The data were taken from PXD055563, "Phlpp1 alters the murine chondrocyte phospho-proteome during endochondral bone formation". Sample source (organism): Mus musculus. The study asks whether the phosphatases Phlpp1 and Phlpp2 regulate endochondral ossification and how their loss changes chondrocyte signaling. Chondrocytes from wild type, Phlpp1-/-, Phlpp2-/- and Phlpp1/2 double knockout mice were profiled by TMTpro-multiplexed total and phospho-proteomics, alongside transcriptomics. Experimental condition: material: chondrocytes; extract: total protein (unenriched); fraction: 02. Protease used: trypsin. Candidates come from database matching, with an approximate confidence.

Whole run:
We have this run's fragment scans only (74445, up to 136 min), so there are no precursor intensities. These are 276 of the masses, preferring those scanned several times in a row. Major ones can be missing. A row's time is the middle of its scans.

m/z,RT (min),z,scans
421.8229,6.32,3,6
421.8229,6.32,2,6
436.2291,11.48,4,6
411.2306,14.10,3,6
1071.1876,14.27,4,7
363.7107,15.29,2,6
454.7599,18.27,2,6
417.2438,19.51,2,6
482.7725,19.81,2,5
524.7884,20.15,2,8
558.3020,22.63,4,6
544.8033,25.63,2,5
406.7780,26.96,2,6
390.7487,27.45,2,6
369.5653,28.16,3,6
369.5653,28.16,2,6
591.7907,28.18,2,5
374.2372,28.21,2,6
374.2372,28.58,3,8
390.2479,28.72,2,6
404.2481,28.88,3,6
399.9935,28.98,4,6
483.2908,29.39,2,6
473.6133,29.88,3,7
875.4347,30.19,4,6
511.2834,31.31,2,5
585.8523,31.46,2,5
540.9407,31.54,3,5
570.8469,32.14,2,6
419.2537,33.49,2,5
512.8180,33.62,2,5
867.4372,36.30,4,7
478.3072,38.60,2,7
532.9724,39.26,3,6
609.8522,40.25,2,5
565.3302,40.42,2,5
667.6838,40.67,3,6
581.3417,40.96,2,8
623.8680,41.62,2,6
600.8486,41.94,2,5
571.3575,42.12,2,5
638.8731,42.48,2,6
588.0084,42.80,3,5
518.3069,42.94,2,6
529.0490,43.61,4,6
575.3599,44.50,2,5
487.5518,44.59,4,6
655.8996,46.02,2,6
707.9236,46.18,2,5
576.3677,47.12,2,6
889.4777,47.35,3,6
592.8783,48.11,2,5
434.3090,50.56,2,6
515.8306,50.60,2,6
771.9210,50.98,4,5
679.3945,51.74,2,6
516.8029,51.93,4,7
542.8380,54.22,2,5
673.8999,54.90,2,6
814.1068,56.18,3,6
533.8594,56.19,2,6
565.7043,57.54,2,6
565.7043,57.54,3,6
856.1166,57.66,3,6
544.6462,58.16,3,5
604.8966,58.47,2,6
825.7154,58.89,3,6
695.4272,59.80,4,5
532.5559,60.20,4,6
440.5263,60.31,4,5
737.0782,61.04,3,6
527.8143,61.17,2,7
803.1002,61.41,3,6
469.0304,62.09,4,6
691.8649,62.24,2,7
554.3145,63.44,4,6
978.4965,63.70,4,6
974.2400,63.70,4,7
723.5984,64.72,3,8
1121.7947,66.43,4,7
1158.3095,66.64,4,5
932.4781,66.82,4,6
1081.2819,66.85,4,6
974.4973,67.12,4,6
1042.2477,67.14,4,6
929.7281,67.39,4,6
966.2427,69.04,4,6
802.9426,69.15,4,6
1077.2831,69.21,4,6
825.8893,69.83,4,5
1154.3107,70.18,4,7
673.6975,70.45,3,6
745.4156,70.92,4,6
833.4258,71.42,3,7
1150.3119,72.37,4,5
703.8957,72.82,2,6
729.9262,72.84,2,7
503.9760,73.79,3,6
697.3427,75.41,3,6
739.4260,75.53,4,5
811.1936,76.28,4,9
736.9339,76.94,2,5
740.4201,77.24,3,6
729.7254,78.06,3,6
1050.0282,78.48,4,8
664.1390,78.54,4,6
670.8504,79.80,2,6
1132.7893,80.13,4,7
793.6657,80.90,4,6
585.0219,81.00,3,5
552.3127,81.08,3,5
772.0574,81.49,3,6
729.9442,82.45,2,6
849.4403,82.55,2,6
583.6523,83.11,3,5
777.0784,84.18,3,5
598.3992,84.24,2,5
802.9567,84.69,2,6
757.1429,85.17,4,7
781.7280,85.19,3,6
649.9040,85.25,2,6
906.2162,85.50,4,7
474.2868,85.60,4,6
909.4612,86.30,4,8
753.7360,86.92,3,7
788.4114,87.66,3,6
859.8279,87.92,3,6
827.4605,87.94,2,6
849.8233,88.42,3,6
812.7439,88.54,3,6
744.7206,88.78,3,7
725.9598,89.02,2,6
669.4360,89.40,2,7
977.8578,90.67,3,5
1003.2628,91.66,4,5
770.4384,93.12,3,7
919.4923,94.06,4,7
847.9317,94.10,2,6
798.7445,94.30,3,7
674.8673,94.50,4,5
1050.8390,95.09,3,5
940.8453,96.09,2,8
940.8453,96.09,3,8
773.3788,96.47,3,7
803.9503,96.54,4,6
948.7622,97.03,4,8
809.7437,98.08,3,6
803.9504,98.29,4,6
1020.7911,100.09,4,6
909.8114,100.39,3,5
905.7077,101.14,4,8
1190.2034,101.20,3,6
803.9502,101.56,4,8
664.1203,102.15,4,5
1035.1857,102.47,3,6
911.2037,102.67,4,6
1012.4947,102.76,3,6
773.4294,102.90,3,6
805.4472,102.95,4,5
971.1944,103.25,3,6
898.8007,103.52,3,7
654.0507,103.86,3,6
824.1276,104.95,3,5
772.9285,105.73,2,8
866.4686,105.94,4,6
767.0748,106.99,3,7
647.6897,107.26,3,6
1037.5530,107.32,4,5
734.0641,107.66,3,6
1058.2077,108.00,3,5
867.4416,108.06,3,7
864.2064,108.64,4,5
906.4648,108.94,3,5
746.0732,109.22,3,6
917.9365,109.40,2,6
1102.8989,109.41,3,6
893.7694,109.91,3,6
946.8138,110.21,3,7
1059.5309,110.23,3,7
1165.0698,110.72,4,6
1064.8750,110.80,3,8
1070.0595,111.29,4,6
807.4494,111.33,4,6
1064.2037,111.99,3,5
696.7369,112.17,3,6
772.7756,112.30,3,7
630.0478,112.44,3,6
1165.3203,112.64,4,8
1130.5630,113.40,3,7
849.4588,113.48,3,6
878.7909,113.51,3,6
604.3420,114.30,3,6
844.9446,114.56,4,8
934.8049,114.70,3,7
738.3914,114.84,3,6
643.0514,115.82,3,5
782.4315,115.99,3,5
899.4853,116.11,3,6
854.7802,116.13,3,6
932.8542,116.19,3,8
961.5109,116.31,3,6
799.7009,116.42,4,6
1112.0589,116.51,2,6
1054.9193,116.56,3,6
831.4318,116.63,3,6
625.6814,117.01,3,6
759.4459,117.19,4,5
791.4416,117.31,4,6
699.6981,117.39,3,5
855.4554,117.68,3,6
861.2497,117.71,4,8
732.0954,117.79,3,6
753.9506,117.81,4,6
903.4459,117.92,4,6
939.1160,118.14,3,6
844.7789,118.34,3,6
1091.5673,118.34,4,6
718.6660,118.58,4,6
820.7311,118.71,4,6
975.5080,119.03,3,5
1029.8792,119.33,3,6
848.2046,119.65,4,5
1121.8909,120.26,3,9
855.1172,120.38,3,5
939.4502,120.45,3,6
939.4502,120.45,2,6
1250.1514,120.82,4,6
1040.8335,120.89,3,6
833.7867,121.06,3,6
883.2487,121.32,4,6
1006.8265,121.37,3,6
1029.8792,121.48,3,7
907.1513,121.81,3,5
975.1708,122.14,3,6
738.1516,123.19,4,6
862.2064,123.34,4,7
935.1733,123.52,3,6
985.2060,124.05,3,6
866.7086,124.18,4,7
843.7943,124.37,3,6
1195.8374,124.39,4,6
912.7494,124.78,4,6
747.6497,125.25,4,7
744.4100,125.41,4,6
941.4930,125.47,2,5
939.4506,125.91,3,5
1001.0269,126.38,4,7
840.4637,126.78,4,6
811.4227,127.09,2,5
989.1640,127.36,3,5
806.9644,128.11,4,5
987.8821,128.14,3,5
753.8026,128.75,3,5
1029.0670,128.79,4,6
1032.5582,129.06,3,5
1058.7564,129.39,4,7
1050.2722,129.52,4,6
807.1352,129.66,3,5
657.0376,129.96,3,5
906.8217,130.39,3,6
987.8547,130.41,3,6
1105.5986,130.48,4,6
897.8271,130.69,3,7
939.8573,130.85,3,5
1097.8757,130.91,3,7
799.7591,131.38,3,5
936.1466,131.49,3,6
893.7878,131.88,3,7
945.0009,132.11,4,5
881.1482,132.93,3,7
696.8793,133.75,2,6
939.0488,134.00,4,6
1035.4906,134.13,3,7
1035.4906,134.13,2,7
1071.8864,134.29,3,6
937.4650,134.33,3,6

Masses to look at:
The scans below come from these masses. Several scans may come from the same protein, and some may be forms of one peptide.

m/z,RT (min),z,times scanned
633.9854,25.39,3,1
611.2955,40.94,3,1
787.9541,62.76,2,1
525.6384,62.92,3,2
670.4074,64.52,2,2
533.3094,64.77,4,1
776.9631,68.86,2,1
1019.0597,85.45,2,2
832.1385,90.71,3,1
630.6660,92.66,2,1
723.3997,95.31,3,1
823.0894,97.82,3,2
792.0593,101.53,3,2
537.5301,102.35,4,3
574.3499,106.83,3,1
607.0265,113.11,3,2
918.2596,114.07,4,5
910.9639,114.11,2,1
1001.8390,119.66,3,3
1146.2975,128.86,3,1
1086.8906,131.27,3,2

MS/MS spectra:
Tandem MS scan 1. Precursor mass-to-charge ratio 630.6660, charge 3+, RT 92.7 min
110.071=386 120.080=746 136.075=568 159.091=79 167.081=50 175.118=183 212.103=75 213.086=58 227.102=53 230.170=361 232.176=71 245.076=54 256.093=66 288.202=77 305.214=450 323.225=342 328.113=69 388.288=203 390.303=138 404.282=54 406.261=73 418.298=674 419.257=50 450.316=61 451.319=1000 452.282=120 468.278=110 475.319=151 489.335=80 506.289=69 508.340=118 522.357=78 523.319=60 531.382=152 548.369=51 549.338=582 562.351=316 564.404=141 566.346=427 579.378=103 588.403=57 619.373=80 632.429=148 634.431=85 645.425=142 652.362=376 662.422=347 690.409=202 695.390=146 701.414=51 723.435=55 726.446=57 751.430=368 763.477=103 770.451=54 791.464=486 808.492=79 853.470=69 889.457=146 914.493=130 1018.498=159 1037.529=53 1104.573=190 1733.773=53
Likeliest peptide: [TMTpro]-LMIEMDGTEN[Deamidated]K[TMTpro]
Conf.: 0.99
Peak labels:
* 305.214 = intact tag
* 390.303 = a1
* 418.298 = b1
* 451.319 = y1
* 549.338 = b2
* 566.346 = y2
* 634.431 = a3
* 662.422 = b3
* 695.390 = y3
* 791.464 = b4
* 1037.529 = b6

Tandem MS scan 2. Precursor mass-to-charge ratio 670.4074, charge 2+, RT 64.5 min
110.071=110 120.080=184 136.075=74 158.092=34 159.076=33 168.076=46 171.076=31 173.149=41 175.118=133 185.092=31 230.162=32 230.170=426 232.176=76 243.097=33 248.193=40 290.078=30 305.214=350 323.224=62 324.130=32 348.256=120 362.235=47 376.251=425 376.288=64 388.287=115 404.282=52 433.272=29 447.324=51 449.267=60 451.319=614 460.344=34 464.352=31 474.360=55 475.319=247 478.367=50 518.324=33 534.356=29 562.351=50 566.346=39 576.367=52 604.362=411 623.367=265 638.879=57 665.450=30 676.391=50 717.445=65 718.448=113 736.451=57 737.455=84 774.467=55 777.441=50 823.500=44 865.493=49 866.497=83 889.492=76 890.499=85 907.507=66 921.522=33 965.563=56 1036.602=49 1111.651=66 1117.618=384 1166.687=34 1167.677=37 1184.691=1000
Likeliest peptide: [TMTpro]-AVELGDK[TMTpro]
Conf.: 0.99
Peak labels:
* 305.214 = intact tag
* 348.256 = a1
* 376.251 = b1
* 447.324 = a2
* 451.319 = y1
* 475.319 = b2
* 566.346 = y2
* 576.367 = a3
* 604.362 = b3
* 623.367 = y3
* 717.445 = b4
* 736.451 = y4
* 774.467 = b5
* 865.493 = y5
* 889.492 = b6
* 890.499 = b6 M+1

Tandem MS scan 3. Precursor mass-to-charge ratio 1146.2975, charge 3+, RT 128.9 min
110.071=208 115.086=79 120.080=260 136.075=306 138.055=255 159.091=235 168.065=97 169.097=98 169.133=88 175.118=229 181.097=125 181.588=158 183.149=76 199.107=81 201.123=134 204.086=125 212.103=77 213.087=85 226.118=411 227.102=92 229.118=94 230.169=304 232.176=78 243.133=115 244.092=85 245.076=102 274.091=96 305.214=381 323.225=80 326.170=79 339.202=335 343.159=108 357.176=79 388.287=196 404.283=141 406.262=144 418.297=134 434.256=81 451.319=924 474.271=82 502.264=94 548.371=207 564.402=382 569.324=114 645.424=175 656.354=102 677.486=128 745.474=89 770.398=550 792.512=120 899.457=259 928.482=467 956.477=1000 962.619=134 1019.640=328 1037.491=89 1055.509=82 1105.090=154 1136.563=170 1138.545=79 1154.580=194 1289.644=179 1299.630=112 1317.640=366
Likeliest peptide: [TMTpro]-TYSNWPTYPQLYVSGELIGGLDIIK[TMTpro] with an M+1 precursor
Conf.: 0.99
Peak labels:
* 136.075 = imm Y
* 159.091 = imm W
* 181.097 = internal-PT-H2O
* 199.107 = internal-PT
* 201.123 = internal-LD-CO
* 226.118 = internal-PQ
* 229.118 = internal-LD
* 243.133 = internal-EL
* 305.214 = intact tag
* 339.202 = internal-PQL
* 343.159 = internal-GGLD
* 406.262 = b1
* 451.319 = y1
* 502.264 = internal-YPQL
* 564.402 = y2
* 569.324 = b2
* 656.354 = b3
* 677.486 = y3
* 770.398 = b4
* 792.512 = y4
* 928.482 = a5
* 956.477 = b5
* 962.619 = y6
* 1019.640 = y7
* 1136.563 = b7-H2O
* 1154.580 = b7
* 1289.644 = a8
* 1299.630 = b8-H2O
* 1317.640 = b8

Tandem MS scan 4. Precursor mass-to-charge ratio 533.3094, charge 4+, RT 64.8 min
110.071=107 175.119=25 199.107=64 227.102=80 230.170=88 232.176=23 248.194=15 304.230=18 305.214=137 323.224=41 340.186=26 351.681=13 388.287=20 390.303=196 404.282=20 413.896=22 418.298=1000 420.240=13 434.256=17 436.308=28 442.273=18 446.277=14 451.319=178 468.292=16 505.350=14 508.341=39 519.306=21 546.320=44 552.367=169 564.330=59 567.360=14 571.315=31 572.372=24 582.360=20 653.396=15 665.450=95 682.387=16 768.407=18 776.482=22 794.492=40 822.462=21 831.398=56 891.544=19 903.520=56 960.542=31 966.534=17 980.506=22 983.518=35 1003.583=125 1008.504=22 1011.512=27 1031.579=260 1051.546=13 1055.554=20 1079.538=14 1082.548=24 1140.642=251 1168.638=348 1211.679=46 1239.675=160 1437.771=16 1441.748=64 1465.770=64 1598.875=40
Likeliest peptide: [TMTpro]-VDRLDGAHAPELTK[TMTpro]
Conf.: 0.99
Peak labels:
* 110.071 = imm H
* 305.214 = intact tag
* 340.186 = internal-PEL
* 404.282 = b1
* 413.896 = b9+++
* 446.277 = y5++
* 451.319 = y1
* 519.306 = b2
* 552.367 = y2
* 665.450 = y3
* 776.482 = y4-H2O
* 794.492 = y4
* 891.544 = y5
* 903.520 = b5
* 960.542 = b6
* 1003.583 = a7
* 1031.579 = b7
* 1140.642 = a8
* 1168.638 = b8
* 1211.679 = a9
* 1239.675 = b9
* 1437.771 = a11
* 1465.770 = b11

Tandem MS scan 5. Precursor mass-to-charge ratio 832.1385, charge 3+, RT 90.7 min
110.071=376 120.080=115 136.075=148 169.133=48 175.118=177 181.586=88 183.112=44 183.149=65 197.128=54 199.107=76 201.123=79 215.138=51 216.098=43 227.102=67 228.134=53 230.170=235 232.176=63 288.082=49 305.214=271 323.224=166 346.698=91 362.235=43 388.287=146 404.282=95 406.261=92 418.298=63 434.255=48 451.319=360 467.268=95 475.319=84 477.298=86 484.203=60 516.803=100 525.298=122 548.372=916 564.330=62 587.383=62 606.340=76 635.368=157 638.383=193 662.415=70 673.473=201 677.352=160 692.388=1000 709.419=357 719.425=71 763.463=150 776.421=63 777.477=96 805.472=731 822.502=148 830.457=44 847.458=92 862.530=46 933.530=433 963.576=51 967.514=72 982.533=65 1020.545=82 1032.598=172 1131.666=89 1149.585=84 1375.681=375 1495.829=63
Likeliest peptide: [TMTpro]-TASAGIQVVGDDLTVTNPK[TMTpro]
Conf.: 0.99
Peak labels:
* 183.112 = internal-TV-H2O
* 197.128 = internal-LT-H2O
* 201.123 = internal-TV
* 215.138 = internal-LT
* 216.098 = internal-TN
* 228.134 = internal-QV
* 288.082 = internal-GDD
* 305.214 = intact tag
* 406.261 = b1
* 451.319 = y1
* 477.298 = b2
* 548.372 = y2
* 564.330 = b3
* 635.368 = b4
* 662.415 = y3
* 692.388 = b5
* 763.463 = y4
* 777.477 = a6
* 805.472 = b6
* 862.530 = y5
* 933.530 = b7
* 963.576 = y6
* 1032.598 = b8
* 1131.666 = b9

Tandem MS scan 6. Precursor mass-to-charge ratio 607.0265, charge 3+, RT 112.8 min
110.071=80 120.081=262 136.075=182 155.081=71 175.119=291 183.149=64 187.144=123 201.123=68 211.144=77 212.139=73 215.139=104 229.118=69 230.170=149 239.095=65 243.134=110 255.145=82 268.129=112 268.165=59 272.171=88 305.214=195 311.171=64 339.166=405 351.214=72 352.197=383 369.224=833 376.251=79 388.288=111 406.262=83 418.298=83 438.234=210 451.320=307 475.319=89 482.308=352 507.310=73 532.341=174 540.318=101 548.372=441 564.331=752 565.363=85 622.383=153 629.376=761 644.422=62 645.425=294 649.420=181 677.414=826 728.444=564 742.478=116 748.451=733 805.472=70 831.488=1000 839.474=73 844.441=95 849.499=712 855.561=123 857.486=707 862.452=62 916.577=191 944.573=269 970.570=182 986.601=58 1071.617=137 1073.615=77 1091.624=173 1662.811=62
Likeliest peptide: [TMTpro]-TTGIATIEVFLPPR
Conf.: 0.99
Peak labels:
* 120.081 = imm F
* 175.119 = y1
* 183.149 = internal-LP-CO
* 187.144 = internal-TI-CO
* 201.123 = internal-EV-CO
* 211.144 = internal-LP
* 215.139 = internal-TI
* 229.118 = internal-EV
* 243.134 = internal-IE
* 255.145 = y2-NH3
* 272.171 = y2
* 305.214 = intact tag
* 351.214 = y3-H2O
* 352.197 = y3-NH3
* 369.224 = y3
* 406.262 = b1
* 482.308 = y4
* 507.310 = b2
* 564.331 = b3
* 629.376 = y5
* 649.420 = a4
* 677.414 = b4
* 728.444 = y6
* 748.451 = b5
* 831.488 = b6-H2O
* 839.474 = y7-H2O
* 849.499 = b6
* 857.486 = y7
* 944.573 = b7-H2O
* 970.570 = y8
* 1071.617 = y9
* 1073.615 = b8-H2O
* 1091.624 = b8

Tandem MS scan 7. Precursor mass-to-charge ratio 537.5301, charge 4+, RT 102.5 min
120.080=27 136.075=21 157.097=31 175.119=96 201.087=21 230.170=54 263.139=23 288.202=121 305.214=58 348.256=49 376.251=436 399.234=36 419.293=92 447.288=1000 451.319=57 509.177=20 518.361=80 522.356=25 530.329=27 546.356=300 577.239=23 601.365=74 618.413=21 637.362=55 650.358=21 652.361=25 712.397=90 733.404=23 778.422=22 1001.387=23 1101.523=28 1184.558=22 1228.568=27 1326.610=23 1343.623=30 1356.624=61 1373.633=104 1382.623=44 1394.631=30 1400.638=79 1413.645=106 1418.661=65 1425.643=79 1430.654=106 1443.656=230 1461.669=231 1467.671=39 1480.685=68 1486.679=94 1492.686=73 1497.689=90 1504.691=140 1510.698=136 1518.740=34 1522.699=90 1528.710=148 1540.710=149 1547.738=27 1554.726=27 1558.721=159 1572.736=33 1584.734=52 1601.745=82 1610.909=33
Likeliest peptide: [TMTpro]-AAVPSGASTGIYEALELR with a calcium ion in place of two protons (+37.947 Da); the site is not settled
Conf.: 0.90
Peak labels:
* 136.075 = imm Y
* 175.119 = y1
* 288.202 = y2
* 305.214 = intact tag
* 348.256 = a1
* 376.251 = b1
* 399.234 = y3-H2O
* 419.293 = a2
* 447.288 = b2
* 518.361 = a3
* 530.329 = y4
* 546.356 = b3
* 601.365 = y5
* 1101.523 = y9
* 1184.558 = y10-H2O
* 1343.623 = y12-NH3
* 1400.638 = y13-NH3
* 1486.679 = y14-H2O
* 1504.691 = y14
* 1601.745 = y15

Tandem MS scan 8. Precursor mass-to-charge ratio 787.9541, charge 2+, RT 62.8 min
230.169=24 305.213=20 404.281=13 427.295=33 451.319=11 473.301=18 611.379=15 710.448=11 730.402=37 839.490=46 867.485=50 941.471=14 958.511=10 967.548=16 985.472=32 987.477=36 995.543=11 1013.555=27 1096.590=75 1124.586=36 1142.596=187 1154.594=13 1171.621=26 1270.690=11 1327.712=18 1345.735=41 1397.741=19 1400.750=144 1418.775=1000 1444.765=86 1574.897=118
Likeliest peptide: [TMTpro]-VNVVEQEK[TMTpro] with a sodium ion in place of a proton (+21.982 Da) (unlocalised)
Conf.: 0.40
Peak labels:
* 305.213 = intact tag
* 404.281 = b1
* 451.319 = y1
* 730.402 = y3
* 958.511 = y5
* 1096.590 = a7
* 1124.586 = b7
* 1154.594 = y7-NH3
* 1171.621 = y7
* 1574.897 = prec

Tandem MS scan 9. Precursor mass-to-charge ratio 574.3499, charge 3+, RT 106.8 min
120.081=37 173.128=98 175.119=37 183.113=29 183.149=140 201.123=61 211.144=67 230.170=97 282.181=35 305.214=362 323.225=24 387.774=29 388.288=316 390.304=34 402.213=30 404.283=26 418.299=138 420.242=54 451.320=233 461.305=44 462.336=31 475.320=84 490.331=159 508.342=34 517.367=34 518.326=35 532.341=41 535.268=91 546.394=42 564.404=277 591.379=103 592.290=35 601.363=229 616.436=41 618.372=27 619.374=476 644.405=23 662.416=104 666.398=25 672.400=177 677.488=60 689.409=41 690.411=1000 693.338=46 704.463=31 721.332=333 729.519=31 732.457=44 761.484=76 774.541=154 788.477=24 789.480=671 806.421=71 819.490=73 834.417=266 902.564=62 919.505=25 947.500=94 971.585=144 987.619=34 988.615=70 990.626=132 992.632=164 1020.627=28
Likeliest peptide: [TMTpro]-DN[Deamidated]GELLPILK[TMTpro]
Conf.: 0.99
Peak labels:
* 305.214 = intact tag
* 387.774 = y4++
* 420.242 = b1
* 451.320 = y1
* 535.268 = b2
* 546.394 = y2-H2O
* 564.404 = y2
* 592.290 = b3
* 677.488 = y3
* 693.338 = a4
* 721.332 = b4
* 774.541 = y4
* 806.421 = a5
* 834.417 = b5
* 919.505 = a6
* 947.500 = b6

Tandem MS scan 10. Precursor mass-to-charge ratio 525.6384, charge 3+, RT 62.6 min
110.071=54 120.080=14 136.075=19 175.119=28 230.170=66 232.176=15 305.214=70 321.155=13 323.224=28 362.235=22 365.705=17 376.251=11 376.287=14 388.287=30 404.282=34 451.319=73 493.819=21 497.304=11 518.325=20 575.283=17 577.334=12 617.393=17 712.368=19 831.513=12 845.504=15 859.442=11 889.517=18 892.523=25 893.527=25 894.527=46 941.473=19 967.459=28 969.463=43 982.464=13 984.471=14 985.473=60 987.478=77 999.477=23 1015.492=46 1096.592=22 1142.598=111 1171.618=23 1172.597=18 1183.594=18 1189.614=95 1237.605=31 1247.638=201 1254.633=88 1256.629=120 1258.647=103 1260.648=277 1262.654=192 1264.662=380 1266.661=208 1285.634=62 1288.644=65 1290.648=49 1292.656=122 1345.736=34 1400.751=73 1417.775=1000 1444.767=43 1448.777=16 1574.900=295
Likeliest peptide: not identified

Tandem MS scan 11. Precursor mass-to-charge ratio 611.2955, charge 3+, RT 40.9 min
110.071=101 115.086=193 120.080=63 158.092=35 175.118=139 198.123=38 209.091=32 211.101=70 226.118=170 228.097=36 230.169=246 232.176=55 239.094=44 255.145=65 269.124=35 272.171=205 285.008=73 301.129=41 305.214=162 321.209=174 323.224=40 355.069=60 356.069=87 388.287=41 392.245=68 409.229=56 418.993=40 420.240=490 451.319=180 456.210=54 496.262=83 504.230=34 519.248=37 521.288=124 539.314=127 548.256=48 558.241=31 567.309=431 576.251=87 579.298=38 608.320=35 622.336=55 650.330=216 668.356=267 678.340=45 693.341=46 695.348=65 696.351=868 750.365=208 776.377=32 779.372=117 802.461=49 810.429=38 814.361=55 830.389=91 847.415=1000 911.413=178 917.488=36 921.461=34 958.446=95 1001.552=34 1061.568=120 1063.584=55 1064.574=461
Likeliest peptide: [TMTpro]-DFEPQPGNM[Oxidation]SHPR
Conf.: 0.95
Close rivals: [TMTpro]-DFEPQP[Oxidation]GNMSHPR (0.05)
Peak labels, taking the likeliest candidate:
* 110.071 = imm H
* 120.080 = imm F
* 158.092 = y1-NH3
* 175.118 = y1
* 198.123 = internal-PQ-CO
* 226.118 = internal-PQ
* 255.145 = y2-NH3
* 269.124 = internal-PGN
* 272.171 = y2
* 305.214 = intact tag
* 392.245 = a1
* 409.229 = y3
* 420.240 = b1
* 456.210 = y8++
* 496.262 = y4
* 539.314 = a2
* 567.309 = b2
* 579.298 = y5-CH4SO
* 668.356 = a3
* 678.340 = b3-H2O
* 693.341 = y6-CH4SO
* 696.351 = b3
* 750.365 = y7-CH4SO
* 814.361 = y7
* 847.415 = y8-CH4SO
* 911.413 = y8
* 921.461 = b5

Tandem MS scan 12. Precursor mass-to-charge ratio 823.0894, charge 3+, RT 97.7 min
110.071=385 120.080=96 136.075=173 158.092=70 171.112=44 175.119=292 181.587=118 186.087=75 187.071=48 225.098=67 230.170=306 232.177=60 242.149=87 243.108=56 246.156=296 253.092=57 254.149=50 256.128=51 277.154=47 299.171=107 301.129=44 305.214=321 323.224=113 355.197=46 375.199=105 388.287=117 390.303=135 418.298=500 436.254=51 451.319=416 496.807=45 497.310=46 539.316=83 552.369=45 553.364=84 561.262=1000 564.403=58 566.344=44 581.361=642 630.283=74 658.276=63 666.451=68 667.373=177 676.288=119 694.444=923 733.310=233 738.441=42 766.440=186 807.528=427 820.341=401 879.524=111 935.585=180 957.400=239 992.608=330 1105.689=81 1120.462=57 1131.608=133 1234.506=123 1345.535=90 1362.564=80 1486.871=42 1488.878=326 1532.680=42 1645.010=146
Likeliest peptide: [TMTpro]-LYLLQGIQNYHSGN[Deamidated]GEEAR
Conf.: 0.99
Peak labels:
* 110.071 = imm H
* 136.075 = imm Y
* 158.092 = y1-NH3
* 171.112 = internal-GI
* 175.119 = y1
* 186.087 = internal-QG
* 187.071 = internal-GE
* 225.098 = internal-HS
* 242.149 = internal-LQ
* 243.108 = internal-QN
* 246.156 = y2
* 277.154 = internal-YL
* 299.171 = internal-LQG
* 301.129 = internal-YH
* 305.214 = intact tag
* 375.199 = y3
* 390.303 = a1
* 418.298 = b1
* 553.364 = a2
* 561.262 = y5
* 581.361 = b2
* 658.276 = y6-H2O
* 666.451 = a3
* 676.288 = y6
* 694.444 = b3
* 733.310 = y7
* 807.528 = b4
* 820.341 = y8
* 935.585 = b5
* 957.400 = y9
* 992.608 = b6
* 1105.689 = b7
* 1120.462 = y10
* 1234.506 = y11
* 1345.535 = y12-NH3
* 1362.564 = y12
* 1532.680 = y14

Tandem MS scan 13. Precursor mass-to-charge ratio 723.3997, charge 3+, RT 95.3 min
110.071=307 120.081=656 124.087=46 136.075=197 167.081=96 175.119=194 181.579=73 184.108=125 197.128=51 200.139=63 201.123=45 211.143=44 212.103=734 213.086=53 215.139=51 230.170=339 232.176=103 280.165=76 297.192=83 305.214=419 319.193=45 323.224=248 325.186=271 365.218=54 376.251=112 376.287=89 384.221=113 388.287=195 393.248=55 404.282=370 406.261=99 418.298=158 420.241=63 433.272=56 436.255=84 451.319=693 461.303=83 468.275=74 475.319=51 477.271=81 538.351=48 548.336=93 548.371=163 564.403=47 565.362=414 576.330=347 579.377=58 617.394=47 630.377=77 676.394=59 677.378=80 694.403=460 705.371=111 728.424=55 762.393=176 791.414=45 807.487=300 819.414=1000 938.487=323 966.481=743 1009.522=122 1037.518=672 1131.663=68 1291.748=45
Likeliest peptide: [TMTpro]-VGDEGGFAPNILENK[TMTpro]
Conf.: 0.99
Peak labels:
* 120.081 = imm F
* 184.108 = internal-PN-CO
* 212.103 = internal-PN
* 305.214 = intact tag
* 325.186 = internal-PNI
* 376.287 = a1
* 404.282 = b1
* 451.319 = y1
* 461.303 = b2
* 548.336 = a3
* 565.362 = y2
* 576.330 = b3
* 676.394 = y3-H2O
* 677.378 = y3-NH3
* 694.403 = y3
* 705.371 = b4
* 762.393 = b5
* 791.414 = a6
* 807.487 = y4
* 819.414 = b6
* 938.487 = a7
* 966.481 = b7
* 1009.522 = a8
* 1037.518 = b8
* 1131.663 = y7

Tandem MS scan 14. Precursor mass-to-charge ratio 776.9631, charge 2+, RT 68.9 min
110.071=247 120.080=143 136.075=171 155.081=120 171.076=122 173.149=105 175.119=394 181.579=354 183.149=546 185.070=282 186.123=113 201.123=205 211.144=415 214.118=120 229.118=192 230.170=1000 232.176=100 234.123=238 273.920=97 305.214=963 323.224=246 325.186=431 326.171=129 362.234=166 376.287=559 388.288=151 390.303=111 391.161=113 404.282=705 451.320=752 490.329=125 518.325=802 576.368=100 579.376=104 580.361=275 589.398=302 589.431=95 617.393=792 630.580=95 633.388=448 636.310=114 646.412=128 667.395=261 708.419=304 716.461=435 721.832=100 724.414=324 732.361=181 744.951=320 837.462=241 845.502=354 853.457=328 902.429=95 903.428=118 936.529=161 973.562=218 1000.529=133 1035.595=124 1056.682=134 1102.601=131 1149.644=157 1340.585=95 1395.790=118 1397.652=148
Likeliest peptide: [TMTpro]-VNVVEQEK[TMTpro]
Conf.: 0.99
Peak labels:
* 305.214 = intact tag
* 376.287 = a1
* 404.282 = b1
* 451.320 = y1
* 490.329 = a2
* 518.325 = b2
* 580.361 = y2
* 589.398 = a3
* 617.393 = b3
* 708.419 = y3
* 716.461 = b4
* 837.462 = y4
* 845.502 = b5
* 936.529 = y5
* 973.562 = b6
* 1035.595 = y6
* 1102.601 = b7
* 1149.644 = y7

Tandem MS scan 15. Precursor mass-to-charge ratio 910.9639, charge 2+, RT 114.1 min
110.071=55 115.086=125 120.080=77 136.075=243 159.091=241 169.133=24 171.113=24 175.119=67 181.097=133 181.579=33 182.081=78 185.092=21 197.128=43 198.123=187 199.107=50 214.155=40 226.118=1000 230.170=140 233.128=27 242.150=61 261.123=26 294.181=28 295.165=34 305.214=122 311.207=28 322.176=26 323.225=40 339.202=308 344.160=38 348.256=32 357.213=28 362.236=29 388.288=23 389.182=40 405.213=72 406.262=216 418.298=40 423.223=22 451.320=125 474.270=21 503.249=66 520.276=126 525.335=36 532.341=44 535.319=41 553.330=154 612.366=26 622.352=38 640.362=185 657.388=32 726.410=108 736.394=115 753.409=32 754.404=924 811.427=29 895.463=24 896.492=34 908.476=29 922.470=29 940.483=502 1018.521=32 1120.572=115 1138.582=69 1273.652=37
Likeliest peptide: [TMTpro]-TFSNWPTYPQLY
Conf.: 0.99
Peak labels:
* 120.080 = imm F
* 136.075 = imm Y
* 159.091 = imm W
* 171.113 = internal-PT-CO
* 181.097 = internal-PT-H2O
* 182.081 = y1
* 198.123 = internal-PQ-CO
* 199.107 = internal-PT
* 214.155 = internal-QL-CO
* 226.118 = internal-PQ
* 233.128 = internal-YP-CO
* 242.150 = internal-QL
* 261.123 = internal-YP
* 295.165 = y2
* 305.214 = intact tag
* 339.202 = internal-PQL
* 389.182 = internal-YPQ
* 405.213 = y3-H2O
* 406.262 = b1
* 423.223 = y3
* 503.249 = y4-NH3
* 520.276 = y4
* 525.335 = a2
* 535.319 = b2-H2O
* 553.330 = b2
* 612.366 = a3
* 622.352 = b3-H2O
* 640.362 = b3
* 726.410 = a4
* 736.394 = b4-H2O
* 754.404 = b4
* 922.470 = b5-H2O
* 940.483 = b5
* 1120.572 = b7-H2O
* 1138.582 = b7

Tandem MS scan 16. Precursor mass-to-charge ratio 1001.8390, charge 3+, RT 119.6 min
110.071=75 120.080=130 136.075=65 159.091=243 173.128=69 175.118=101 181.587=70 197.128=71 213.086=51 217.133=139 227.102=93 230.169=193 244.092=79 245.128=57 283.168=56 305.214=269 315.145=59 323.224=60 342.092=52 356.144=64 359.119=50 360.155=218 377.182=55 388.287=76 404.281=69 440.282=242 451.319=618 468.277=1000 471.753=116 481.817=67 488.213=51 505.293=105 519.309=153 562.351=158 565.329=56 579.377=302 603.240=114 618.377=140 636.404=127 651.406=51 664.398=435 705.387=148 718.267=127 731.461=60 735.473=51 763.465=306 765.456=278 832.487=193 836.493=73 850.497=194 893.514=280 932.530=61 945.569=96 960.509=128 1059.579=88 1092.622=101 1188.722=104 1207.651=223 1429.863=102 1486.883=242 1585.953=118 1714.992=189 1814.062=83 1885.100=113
Likeliest peptide: [TMTpro]-YPVVSIEDPFDQDDWGAWQK[TMTpro]
Conf.: 0.99
Peak labels:
* 120.080 = imm F
* 136.075 = imm Y
* 159.091 = imm W
* 197.128 = internal-PV
* 213.086 = internal-DP
* 217.133 = internal-PF-CO
* 244.092 = internal-DQ
* 245.128 = internal-PF
* 305.214 = intact tag
* 315.145 = internal-WQ
* 359.119 = internal-DQD
* 360.155 = internal-DPF
* 440.282 = a1
* 451.319 = y1
* 468.277 = b1
* 488.213 = internal-PFDQ
* 562.351 = y2-NH3
* 565.329 = b2
* 579.377 = y2
* 603.240 = internal-PFDQD
* 636.404 = a3
* 664.398 = b3
* 718.267 = internal-PFDQDD
* 735.473 = a4
* 763.465 = b4
* 765.456 = y3
* 832.487 = b5-H2O
* 836.493 = y4
* 850.497 = b5
* 893.514 = y5
* 945.569 = b6-H2O
* 1092.622 = b7
* 1207.651 = b8

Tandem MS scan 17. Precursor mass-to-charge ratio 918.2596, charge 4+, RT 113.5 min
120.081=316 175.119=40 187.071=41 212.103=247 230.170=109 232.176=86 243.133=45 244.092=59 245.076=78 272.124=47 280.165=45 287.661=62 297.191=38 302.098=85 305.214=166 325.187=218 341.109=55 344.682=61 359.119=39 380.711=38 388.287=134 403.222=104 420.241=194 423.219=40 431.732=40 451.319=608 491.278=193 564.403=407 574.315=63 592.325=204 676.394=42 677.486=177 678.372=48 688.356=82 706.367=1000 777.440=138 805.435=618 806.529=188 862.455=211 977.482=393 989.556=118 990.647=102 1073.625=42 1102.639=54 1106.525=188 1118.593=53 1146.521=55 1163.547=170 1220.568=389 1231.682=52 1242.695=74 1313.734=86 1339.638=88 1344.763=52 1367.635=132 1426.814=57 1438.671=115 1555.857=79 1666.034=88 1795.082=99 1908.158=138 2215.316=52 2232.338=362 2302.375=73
Likeliest peptide: [TMTpro]-DATNVGDEGGFAPNILENK[TMTpro]EALELLK[TMTpro]
Conf.: 0.99
Peak labels:
* 120.081 = imm F
* 187.071 = internal-EG
* 212.103 = internal-PN
* 243.133 = internal-LE
* 244.092 = internal-EN
* 245.076 = internal-DE
* 272.124 = internal-VGD
* 302.098 = internal-GDE
* 305.214 = intact tag
* 325.187 = internal-PNI
* 359.119 = internal-GDEG
* 420.241 = b1
* 451.319 = y1
* 491.278 = b2
* 564.403 = y2
* 574.315 = b3-H2O
* 592.325 = b3
* 676.394 = internal-ENK[TMTpro]
* 677.486 = y3
* 678.372 = a4
* 688.356 = b4-H2O
* 706.367 = b4
* 777.440 = a5
* 805.435 = b5
* 806.529 = y4
* 862.455 = b6
* 977.482 = b7
* 990.647 = y6
* 1106.525 = b8
* 1146.521 = b9-NH3
* 1163.547 = b9
* 1220.568 = b10
* 1339.638 = a11
* 1367.635 = b11
* 1438.671 = b12
* 1666.034 = y9
* 1795.082 = y10
* 1908.158 = y11
* 2215.316 = y14-NH3
* 2232.338 = y14

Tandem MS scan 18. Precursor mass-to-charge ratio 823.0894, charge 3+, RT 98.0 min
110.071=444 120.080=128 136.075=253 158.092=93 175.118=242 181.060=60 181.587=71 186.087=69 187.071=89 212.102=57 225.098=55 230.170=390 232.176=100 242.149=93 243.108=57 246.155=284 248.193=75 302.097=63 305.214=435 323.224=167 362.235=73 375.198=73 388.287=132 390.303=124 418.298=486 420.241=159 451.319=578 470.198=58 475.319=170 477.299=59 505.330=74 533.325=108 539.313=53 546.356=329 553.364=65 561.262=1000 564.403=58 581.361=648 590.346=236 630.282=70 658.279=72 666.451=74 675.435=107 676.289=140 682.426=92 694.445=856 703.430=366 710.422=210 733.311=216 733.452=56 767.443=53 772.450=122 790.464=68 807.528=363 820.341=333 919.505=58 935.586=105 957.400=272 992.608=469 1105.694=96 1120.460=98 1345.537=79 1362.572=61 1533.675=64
The same precursor as scan 12 and at about the same time. Recurring here: that scan's y3, y5, y6, y7, y8, y9, y10 and y12.
Likeliest peptide: [TMTpro]-LYLLQGIQNYHSGN[Deamidated]GEEAR
Conf.: 0.99
Peak labels:
* 110.071 = imm H
* 136.075 = imm Y
* 158.092 = y1-NH3
* 175.118 = y1
* 186.087 = internal-QG
* 187.071 = internal-GE
* 225.098 = internal-HS
* 242.149 = internal-LQ
* 243.108 = internal-QN
* 246.155 = y2
* 302.097 = internal-N[Deamidated]GE
* 305.214 = intact tag
* 375.198 = y3
* 390.303 = a1
* 418.298 = b1
* 470.198 = y9-H2O++
* 553.364 = a2
* 561.262 = y5
* 581.361 = b2
* 658.279 = y6-H2O
* 666.451 = a3
* 676.289 = y6
* 694.445 = b3
* 733.311 = y7
* 807.528 = b4
* 820.341 = y8
* 935.586 = b5
* 957.400 = y9
* 992.608 = b6
* 1105.694 = b7
* 1120.460 = y10
* 1345.537 = y12-NH3
* 1362.572 = y12

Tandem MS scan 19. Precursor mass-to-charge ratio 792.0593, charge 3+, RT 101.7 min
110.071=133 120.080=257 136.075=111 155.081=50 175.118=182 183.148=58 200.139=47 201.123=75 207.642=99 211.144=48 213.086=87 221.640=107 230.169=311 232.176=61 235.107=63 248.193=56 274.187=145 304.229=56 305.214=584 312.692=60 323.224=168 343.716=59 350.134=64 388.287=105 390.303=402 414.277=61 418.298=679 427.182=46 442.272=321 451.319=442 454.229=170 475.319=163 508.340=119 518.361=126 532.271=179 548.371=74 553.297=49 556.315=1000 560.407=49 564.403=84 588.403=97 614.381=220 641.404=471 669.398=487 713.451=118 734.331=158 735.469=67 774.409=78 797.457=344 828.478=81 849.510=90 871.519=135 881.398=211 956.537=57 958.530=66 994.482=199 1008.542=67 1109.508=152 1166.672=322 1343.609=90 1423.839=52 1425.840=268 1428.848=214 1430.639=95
Likeliest peptide: [TMTpro]-HNIQFSSFDIFSDEEVR
Conf.: 0.99
Peak labels:
* 110.071 = imm H
* 120.080 = imm F
* 175.118 = y1
* 221.640 = b1++
* 235.107 = internal-FS
* 274.187 = y2
* 305.214 = intact tag
* 350.134 = internal-SFD
* 414.277 = a1
* 442.272 = b1
* 532.271 = y4
* 556.315 = b2
* 641.404 = a3
* 669.398 = b3
* 734.331 = y6
* 797.457 = b4
* 881.398 = y7
* 994.482 = y8
* 1109.508 = y9
* 1343.609 = y11
* 1430.639 = y12

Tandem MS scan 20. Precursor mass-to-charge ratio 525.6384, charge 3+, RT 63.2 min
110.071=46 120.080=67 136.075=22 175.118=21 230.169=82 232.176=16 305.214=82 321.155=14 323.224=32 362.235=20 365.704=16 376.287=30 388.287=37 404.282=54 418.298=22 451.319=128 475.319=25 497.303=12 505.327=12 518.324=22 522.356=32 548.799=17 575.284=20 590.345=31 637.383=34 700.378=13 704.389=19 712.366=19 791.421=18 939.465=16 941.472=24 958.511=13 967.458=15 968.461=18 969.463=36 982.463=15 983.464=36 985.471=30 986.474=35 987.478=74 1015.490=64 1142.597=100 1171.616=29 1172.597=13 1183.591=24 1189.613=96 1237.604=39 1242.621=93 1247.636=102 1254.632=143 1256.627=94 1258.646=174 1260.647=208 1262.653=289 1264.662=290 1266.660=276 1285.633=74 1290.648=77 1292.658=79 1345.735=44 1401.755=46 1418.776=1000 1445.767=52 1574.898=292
Likeliest peptide: [TMTpro]-VNVVEQEK[TMTpro] with a sodium ion in place of a proton (+21.982 Da) (unlocalised)
Conf.: 0.40
Peak labels:
* 305.214 = intact tag
* 365.704 = y3++
* 376.287 = a1
* 404.282 = b1
* 451.319 = y1
* 518.324 = b2
* 958.511 = y5
* 1171.616 = y7
* 1574.898 = prec

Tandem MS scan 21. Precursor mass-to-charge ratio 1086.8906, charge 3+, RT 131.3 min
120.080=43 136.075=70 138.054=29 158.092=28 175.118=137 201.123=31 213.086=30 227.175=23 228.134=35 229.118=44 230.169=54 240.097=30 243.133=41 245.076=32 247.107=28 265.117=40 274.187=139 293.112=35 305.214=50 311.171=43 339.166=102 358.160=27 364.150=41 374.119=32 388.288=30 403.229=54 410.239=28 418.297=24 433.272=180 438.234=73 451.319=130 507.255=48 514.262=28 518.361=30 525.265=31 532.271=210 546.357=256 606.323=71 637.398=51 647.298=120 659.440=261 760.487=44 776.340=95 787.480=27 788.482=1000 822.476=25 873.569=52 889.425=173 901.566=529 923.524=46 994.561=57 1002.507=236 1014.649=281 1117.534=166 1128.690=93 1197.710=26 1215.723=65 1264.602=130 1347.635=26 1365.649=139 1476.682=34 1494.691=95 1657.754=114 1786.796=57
Likeliest peptide: [TMTpro]-QILEILNSTGVEYETFDILEDEEVR
Conf.: 0.99
Peak labels:
* 120.080 = imm F
* 136.075 = imm Y
* 158.092 = y1-NH3
* 175.118 = y1
* 201.123 = internal-VE-CO
* 227.175 = internal-IL
* 228.134 = internal-LN
* 229.118 = internal-VE
* 243.133 = internal-LE
* 245.076 = internal-ED
* 265.117 = internal-EY-CO
* 274.187 = y2
* 293.112 = internal-EY
* 305.214 = intact tag
* 358.160 = internal-LED
* 364.150 = internal-TFD
* 374.119 = internal-EDE
* 403.229 = y3
* 433.272 = b1
* 514.262 = y4-H2O
* 518.361 = a2
* 532.271 = y4
* 546.357 = b2
* 647.298 = y5
* 659.440 = b3
* 760.487 = a4
* 776.340 = y6
* 788.482 = b4
* 873.569 = a5
* 889.425 = y7
* 901.566 = b5
* 1002.507 = y8
* 1014.649 = b6
* 1117.534 = y9
* 1128.690 = b7
* 1197.710 = b8-H2O
* 1215.723 = b8
* 1264.602 = y10
* 1347.635 = y11-H2O
* 1365.649 = y11
* 1476.682 = y12-H2O
* 1494.691 = y12
* 1657.754 = y13
* 1786.796 = y14

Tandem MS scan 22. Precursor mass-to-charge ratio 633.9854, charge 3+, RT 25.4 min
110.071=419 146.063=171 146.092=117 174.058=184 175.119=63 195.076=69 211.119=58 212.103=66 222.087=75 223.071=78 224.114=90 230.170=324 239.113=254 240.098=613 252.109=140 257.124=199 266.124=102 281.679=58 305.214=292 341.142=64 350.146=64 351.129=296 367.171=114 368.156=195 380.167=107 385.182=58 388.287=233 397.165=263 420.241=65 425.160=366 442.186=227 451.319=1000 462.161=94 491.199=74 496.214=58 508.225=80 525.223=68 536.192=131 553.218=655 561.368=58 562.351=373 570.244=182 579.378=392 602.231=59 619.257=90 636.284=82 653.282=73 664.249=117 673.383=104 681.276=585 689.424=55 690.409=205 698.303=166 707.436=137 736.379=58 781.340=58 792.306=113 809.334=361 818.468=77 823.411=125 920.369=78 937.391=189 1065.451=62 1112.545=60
Likeliest peptide: [Acetyl]-MNHQQQQQQQQK[TMTpro]
Conf.: 0.99
Peak labels:
* 110.071 = imm H
* 146.063 = a1
* 174.058 = b1
* 224.114 = internal-NH-CO
* 252.109 = internal-NH
* 257.124 = internal-QQ
* 266.124 = internal-HQ
* 281.679 = y2-NH3++
* 305.214 = intact tag
* 341.142 = b5++
* 380.167 = internal-NHQ
* 385.182 = internal-QQQ
* 397.165 = a3
* 425.160 = b3
* 451.319 = y1
* 508.225 = internal-NHQQ
* 525.223 = a4
* 536.192 = b4-NH3
* 553.218 = b4
* 561.368 = y2-H2O
* 562.351 = y2-NH3
* 579.378 = y2
* 653.282 = a5
* 664.249 = b5-NH3
* 681.276 = b5
* 689.424 = y3-H2O
* 690.409 = y3-NH3
* 707.436 = y3
* 781.340 = a6
* 792.306 = b6-NH3
* 809.334 = b6
* 818.468 = y4-NH3
* 920.369 = b7-NH3
* 937.391 = b7
* 1065.451 = b8

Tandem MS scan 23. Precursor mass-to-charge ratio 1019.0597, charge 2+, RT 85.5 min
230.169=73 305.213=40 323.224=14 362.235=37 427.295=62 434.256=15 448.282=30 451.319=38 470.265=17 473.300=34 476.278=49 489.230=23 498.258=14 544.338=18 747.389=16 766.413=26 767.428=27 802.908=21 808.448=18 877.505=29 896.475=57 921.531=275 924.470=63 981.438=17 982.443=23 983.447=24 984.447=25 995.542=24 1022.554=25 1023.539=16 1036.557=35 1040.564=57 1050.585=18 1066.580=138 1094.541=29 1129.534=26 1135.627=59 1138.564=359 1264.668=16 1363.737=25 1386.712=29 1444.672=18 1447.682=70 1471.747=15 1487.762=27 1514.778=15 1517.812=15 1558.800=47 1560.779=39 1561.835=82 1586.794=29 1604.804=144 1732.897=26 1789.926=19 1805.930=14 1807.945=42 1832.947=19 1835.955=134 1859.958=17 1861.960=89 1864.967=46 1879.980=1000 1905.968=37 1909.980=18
Likeliest peptide: none found

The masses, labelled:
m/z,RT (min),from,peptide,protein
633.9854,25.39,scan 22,[Acetyl]-MNHQQQQQQQQK[TMTpro],Usp7
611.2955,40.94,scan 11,[TMTpro]-DFEPQPGNM[Oxidation]SHPR (site uncertain),Usp7
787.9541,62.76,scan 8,[TMTpro]-VNVVEQEK[TMTpro] with a sodium ion in place of a proton (+21.982 Da); the site is not settled (only a guess),"Eno1, if the peptide is right"
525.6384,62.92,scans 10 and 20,[TMTpro]-VNVVEQEK[TMTpro] with a sodium ion in place of a proton (+21.982 Da) (unlocalised) (only a guess),"Eno1, if the peptide is right"
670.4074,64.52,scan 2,[TMTpro]-AVELGDK[TMTpro],Usp7
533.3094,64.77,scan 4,[TMTpro]-VDRLDGAHAPELTK[TMTpro],Glrx3
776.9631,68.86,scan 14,[TMTpro]-VNVVEQEK[TMTpro],Eno1
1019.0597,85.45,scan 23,not assigned,-
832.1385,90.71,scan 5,[TMTpro]-TASAGIQVVGDDLTVTNPK[TMTpro],Eno1
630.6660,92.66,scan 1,[TMTpro]-LMIEMDGTEN[Deamidated]K[TMTpro],Eno1
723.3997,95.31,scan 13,[TMTpro]-VGDEGGFAPNILENK[TMTpro],Eno1
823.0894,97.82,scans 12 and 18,[TMTpro]-LYLLQGIQNYHSGN[Deamidated]GEEAR,Nub1
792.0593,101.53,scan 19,[TMTpro]-HNIQFSSFDIFSDEEVR,Glrx3
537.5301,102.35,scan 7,[TMTpro]-AAVPSGASTGIYEALELR with a calcium ion in place of two protons (+37.947 Da); the site is not settled,Eno1 (or a close relative)
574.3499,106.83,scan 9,[TMTpro]-DN[Deamidated]GELLPILK[TMTpro],Glrx3
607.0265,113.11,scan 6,[TMTpro]-TTGIATIEVFLPPR,Nub1
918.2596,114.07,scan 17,[TMTpro]-DATNVGDEGGFAPNILENK[TMTpro]EALELLK[TMTpro],Eno1
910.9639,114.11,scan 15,[TMTpro]-TFSNWPTYPQLY,Glrx3
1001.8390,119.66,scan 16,[TMTpro]-YPVVSIEDPFDQDDWGAWQK[TMTpro],Eno1
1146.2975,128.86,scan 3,[TMTpro]-TYSNWPTYPQLYVSGELIGGLDIIK[TMTpro] with an M+1 precursor,Glrx3
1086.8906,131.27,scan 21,[TMTpro]-QILEILNSTGVEYETFDILEDEEVR,Glrx3

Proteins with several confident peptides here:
- Scans 1, 5, 7, 13, 14, 16 and 17: 7 peptides of Alpha-enolase (Eno1, P17182). These scans cover residues 33-50, 82-89, 93-103, 203-228, 287-306 and 308-326 of its 434 residues. 1 of the peptides could also come from a close relative. Scans 8 and 20 may belong here too.
- Scans 2, 11 and 22: 3 peptides of Ubiquitin carboxyl-terminal hydrolase 7 (Usp7, Q6A4J8). These scans cover residues 1-12, 929-935 and 1063-1075 of its 1103 residues.
- Scans 3, 4, 9, 15, 19 and 21: 6 peptides of Glutaredoxin-3 (Glrx3, Q9CQM9). These scans cover residues 99-112, 174-190, 195-219, 268-292, 297-308 and 325-334 of its 337 residues.
- Scans 6, 12 and 18: 2 peptides of NEDD8 ultimate buster 1 (Nub1, P54729). These scans cover residues 79-92 and 341-359 of its 614 residues.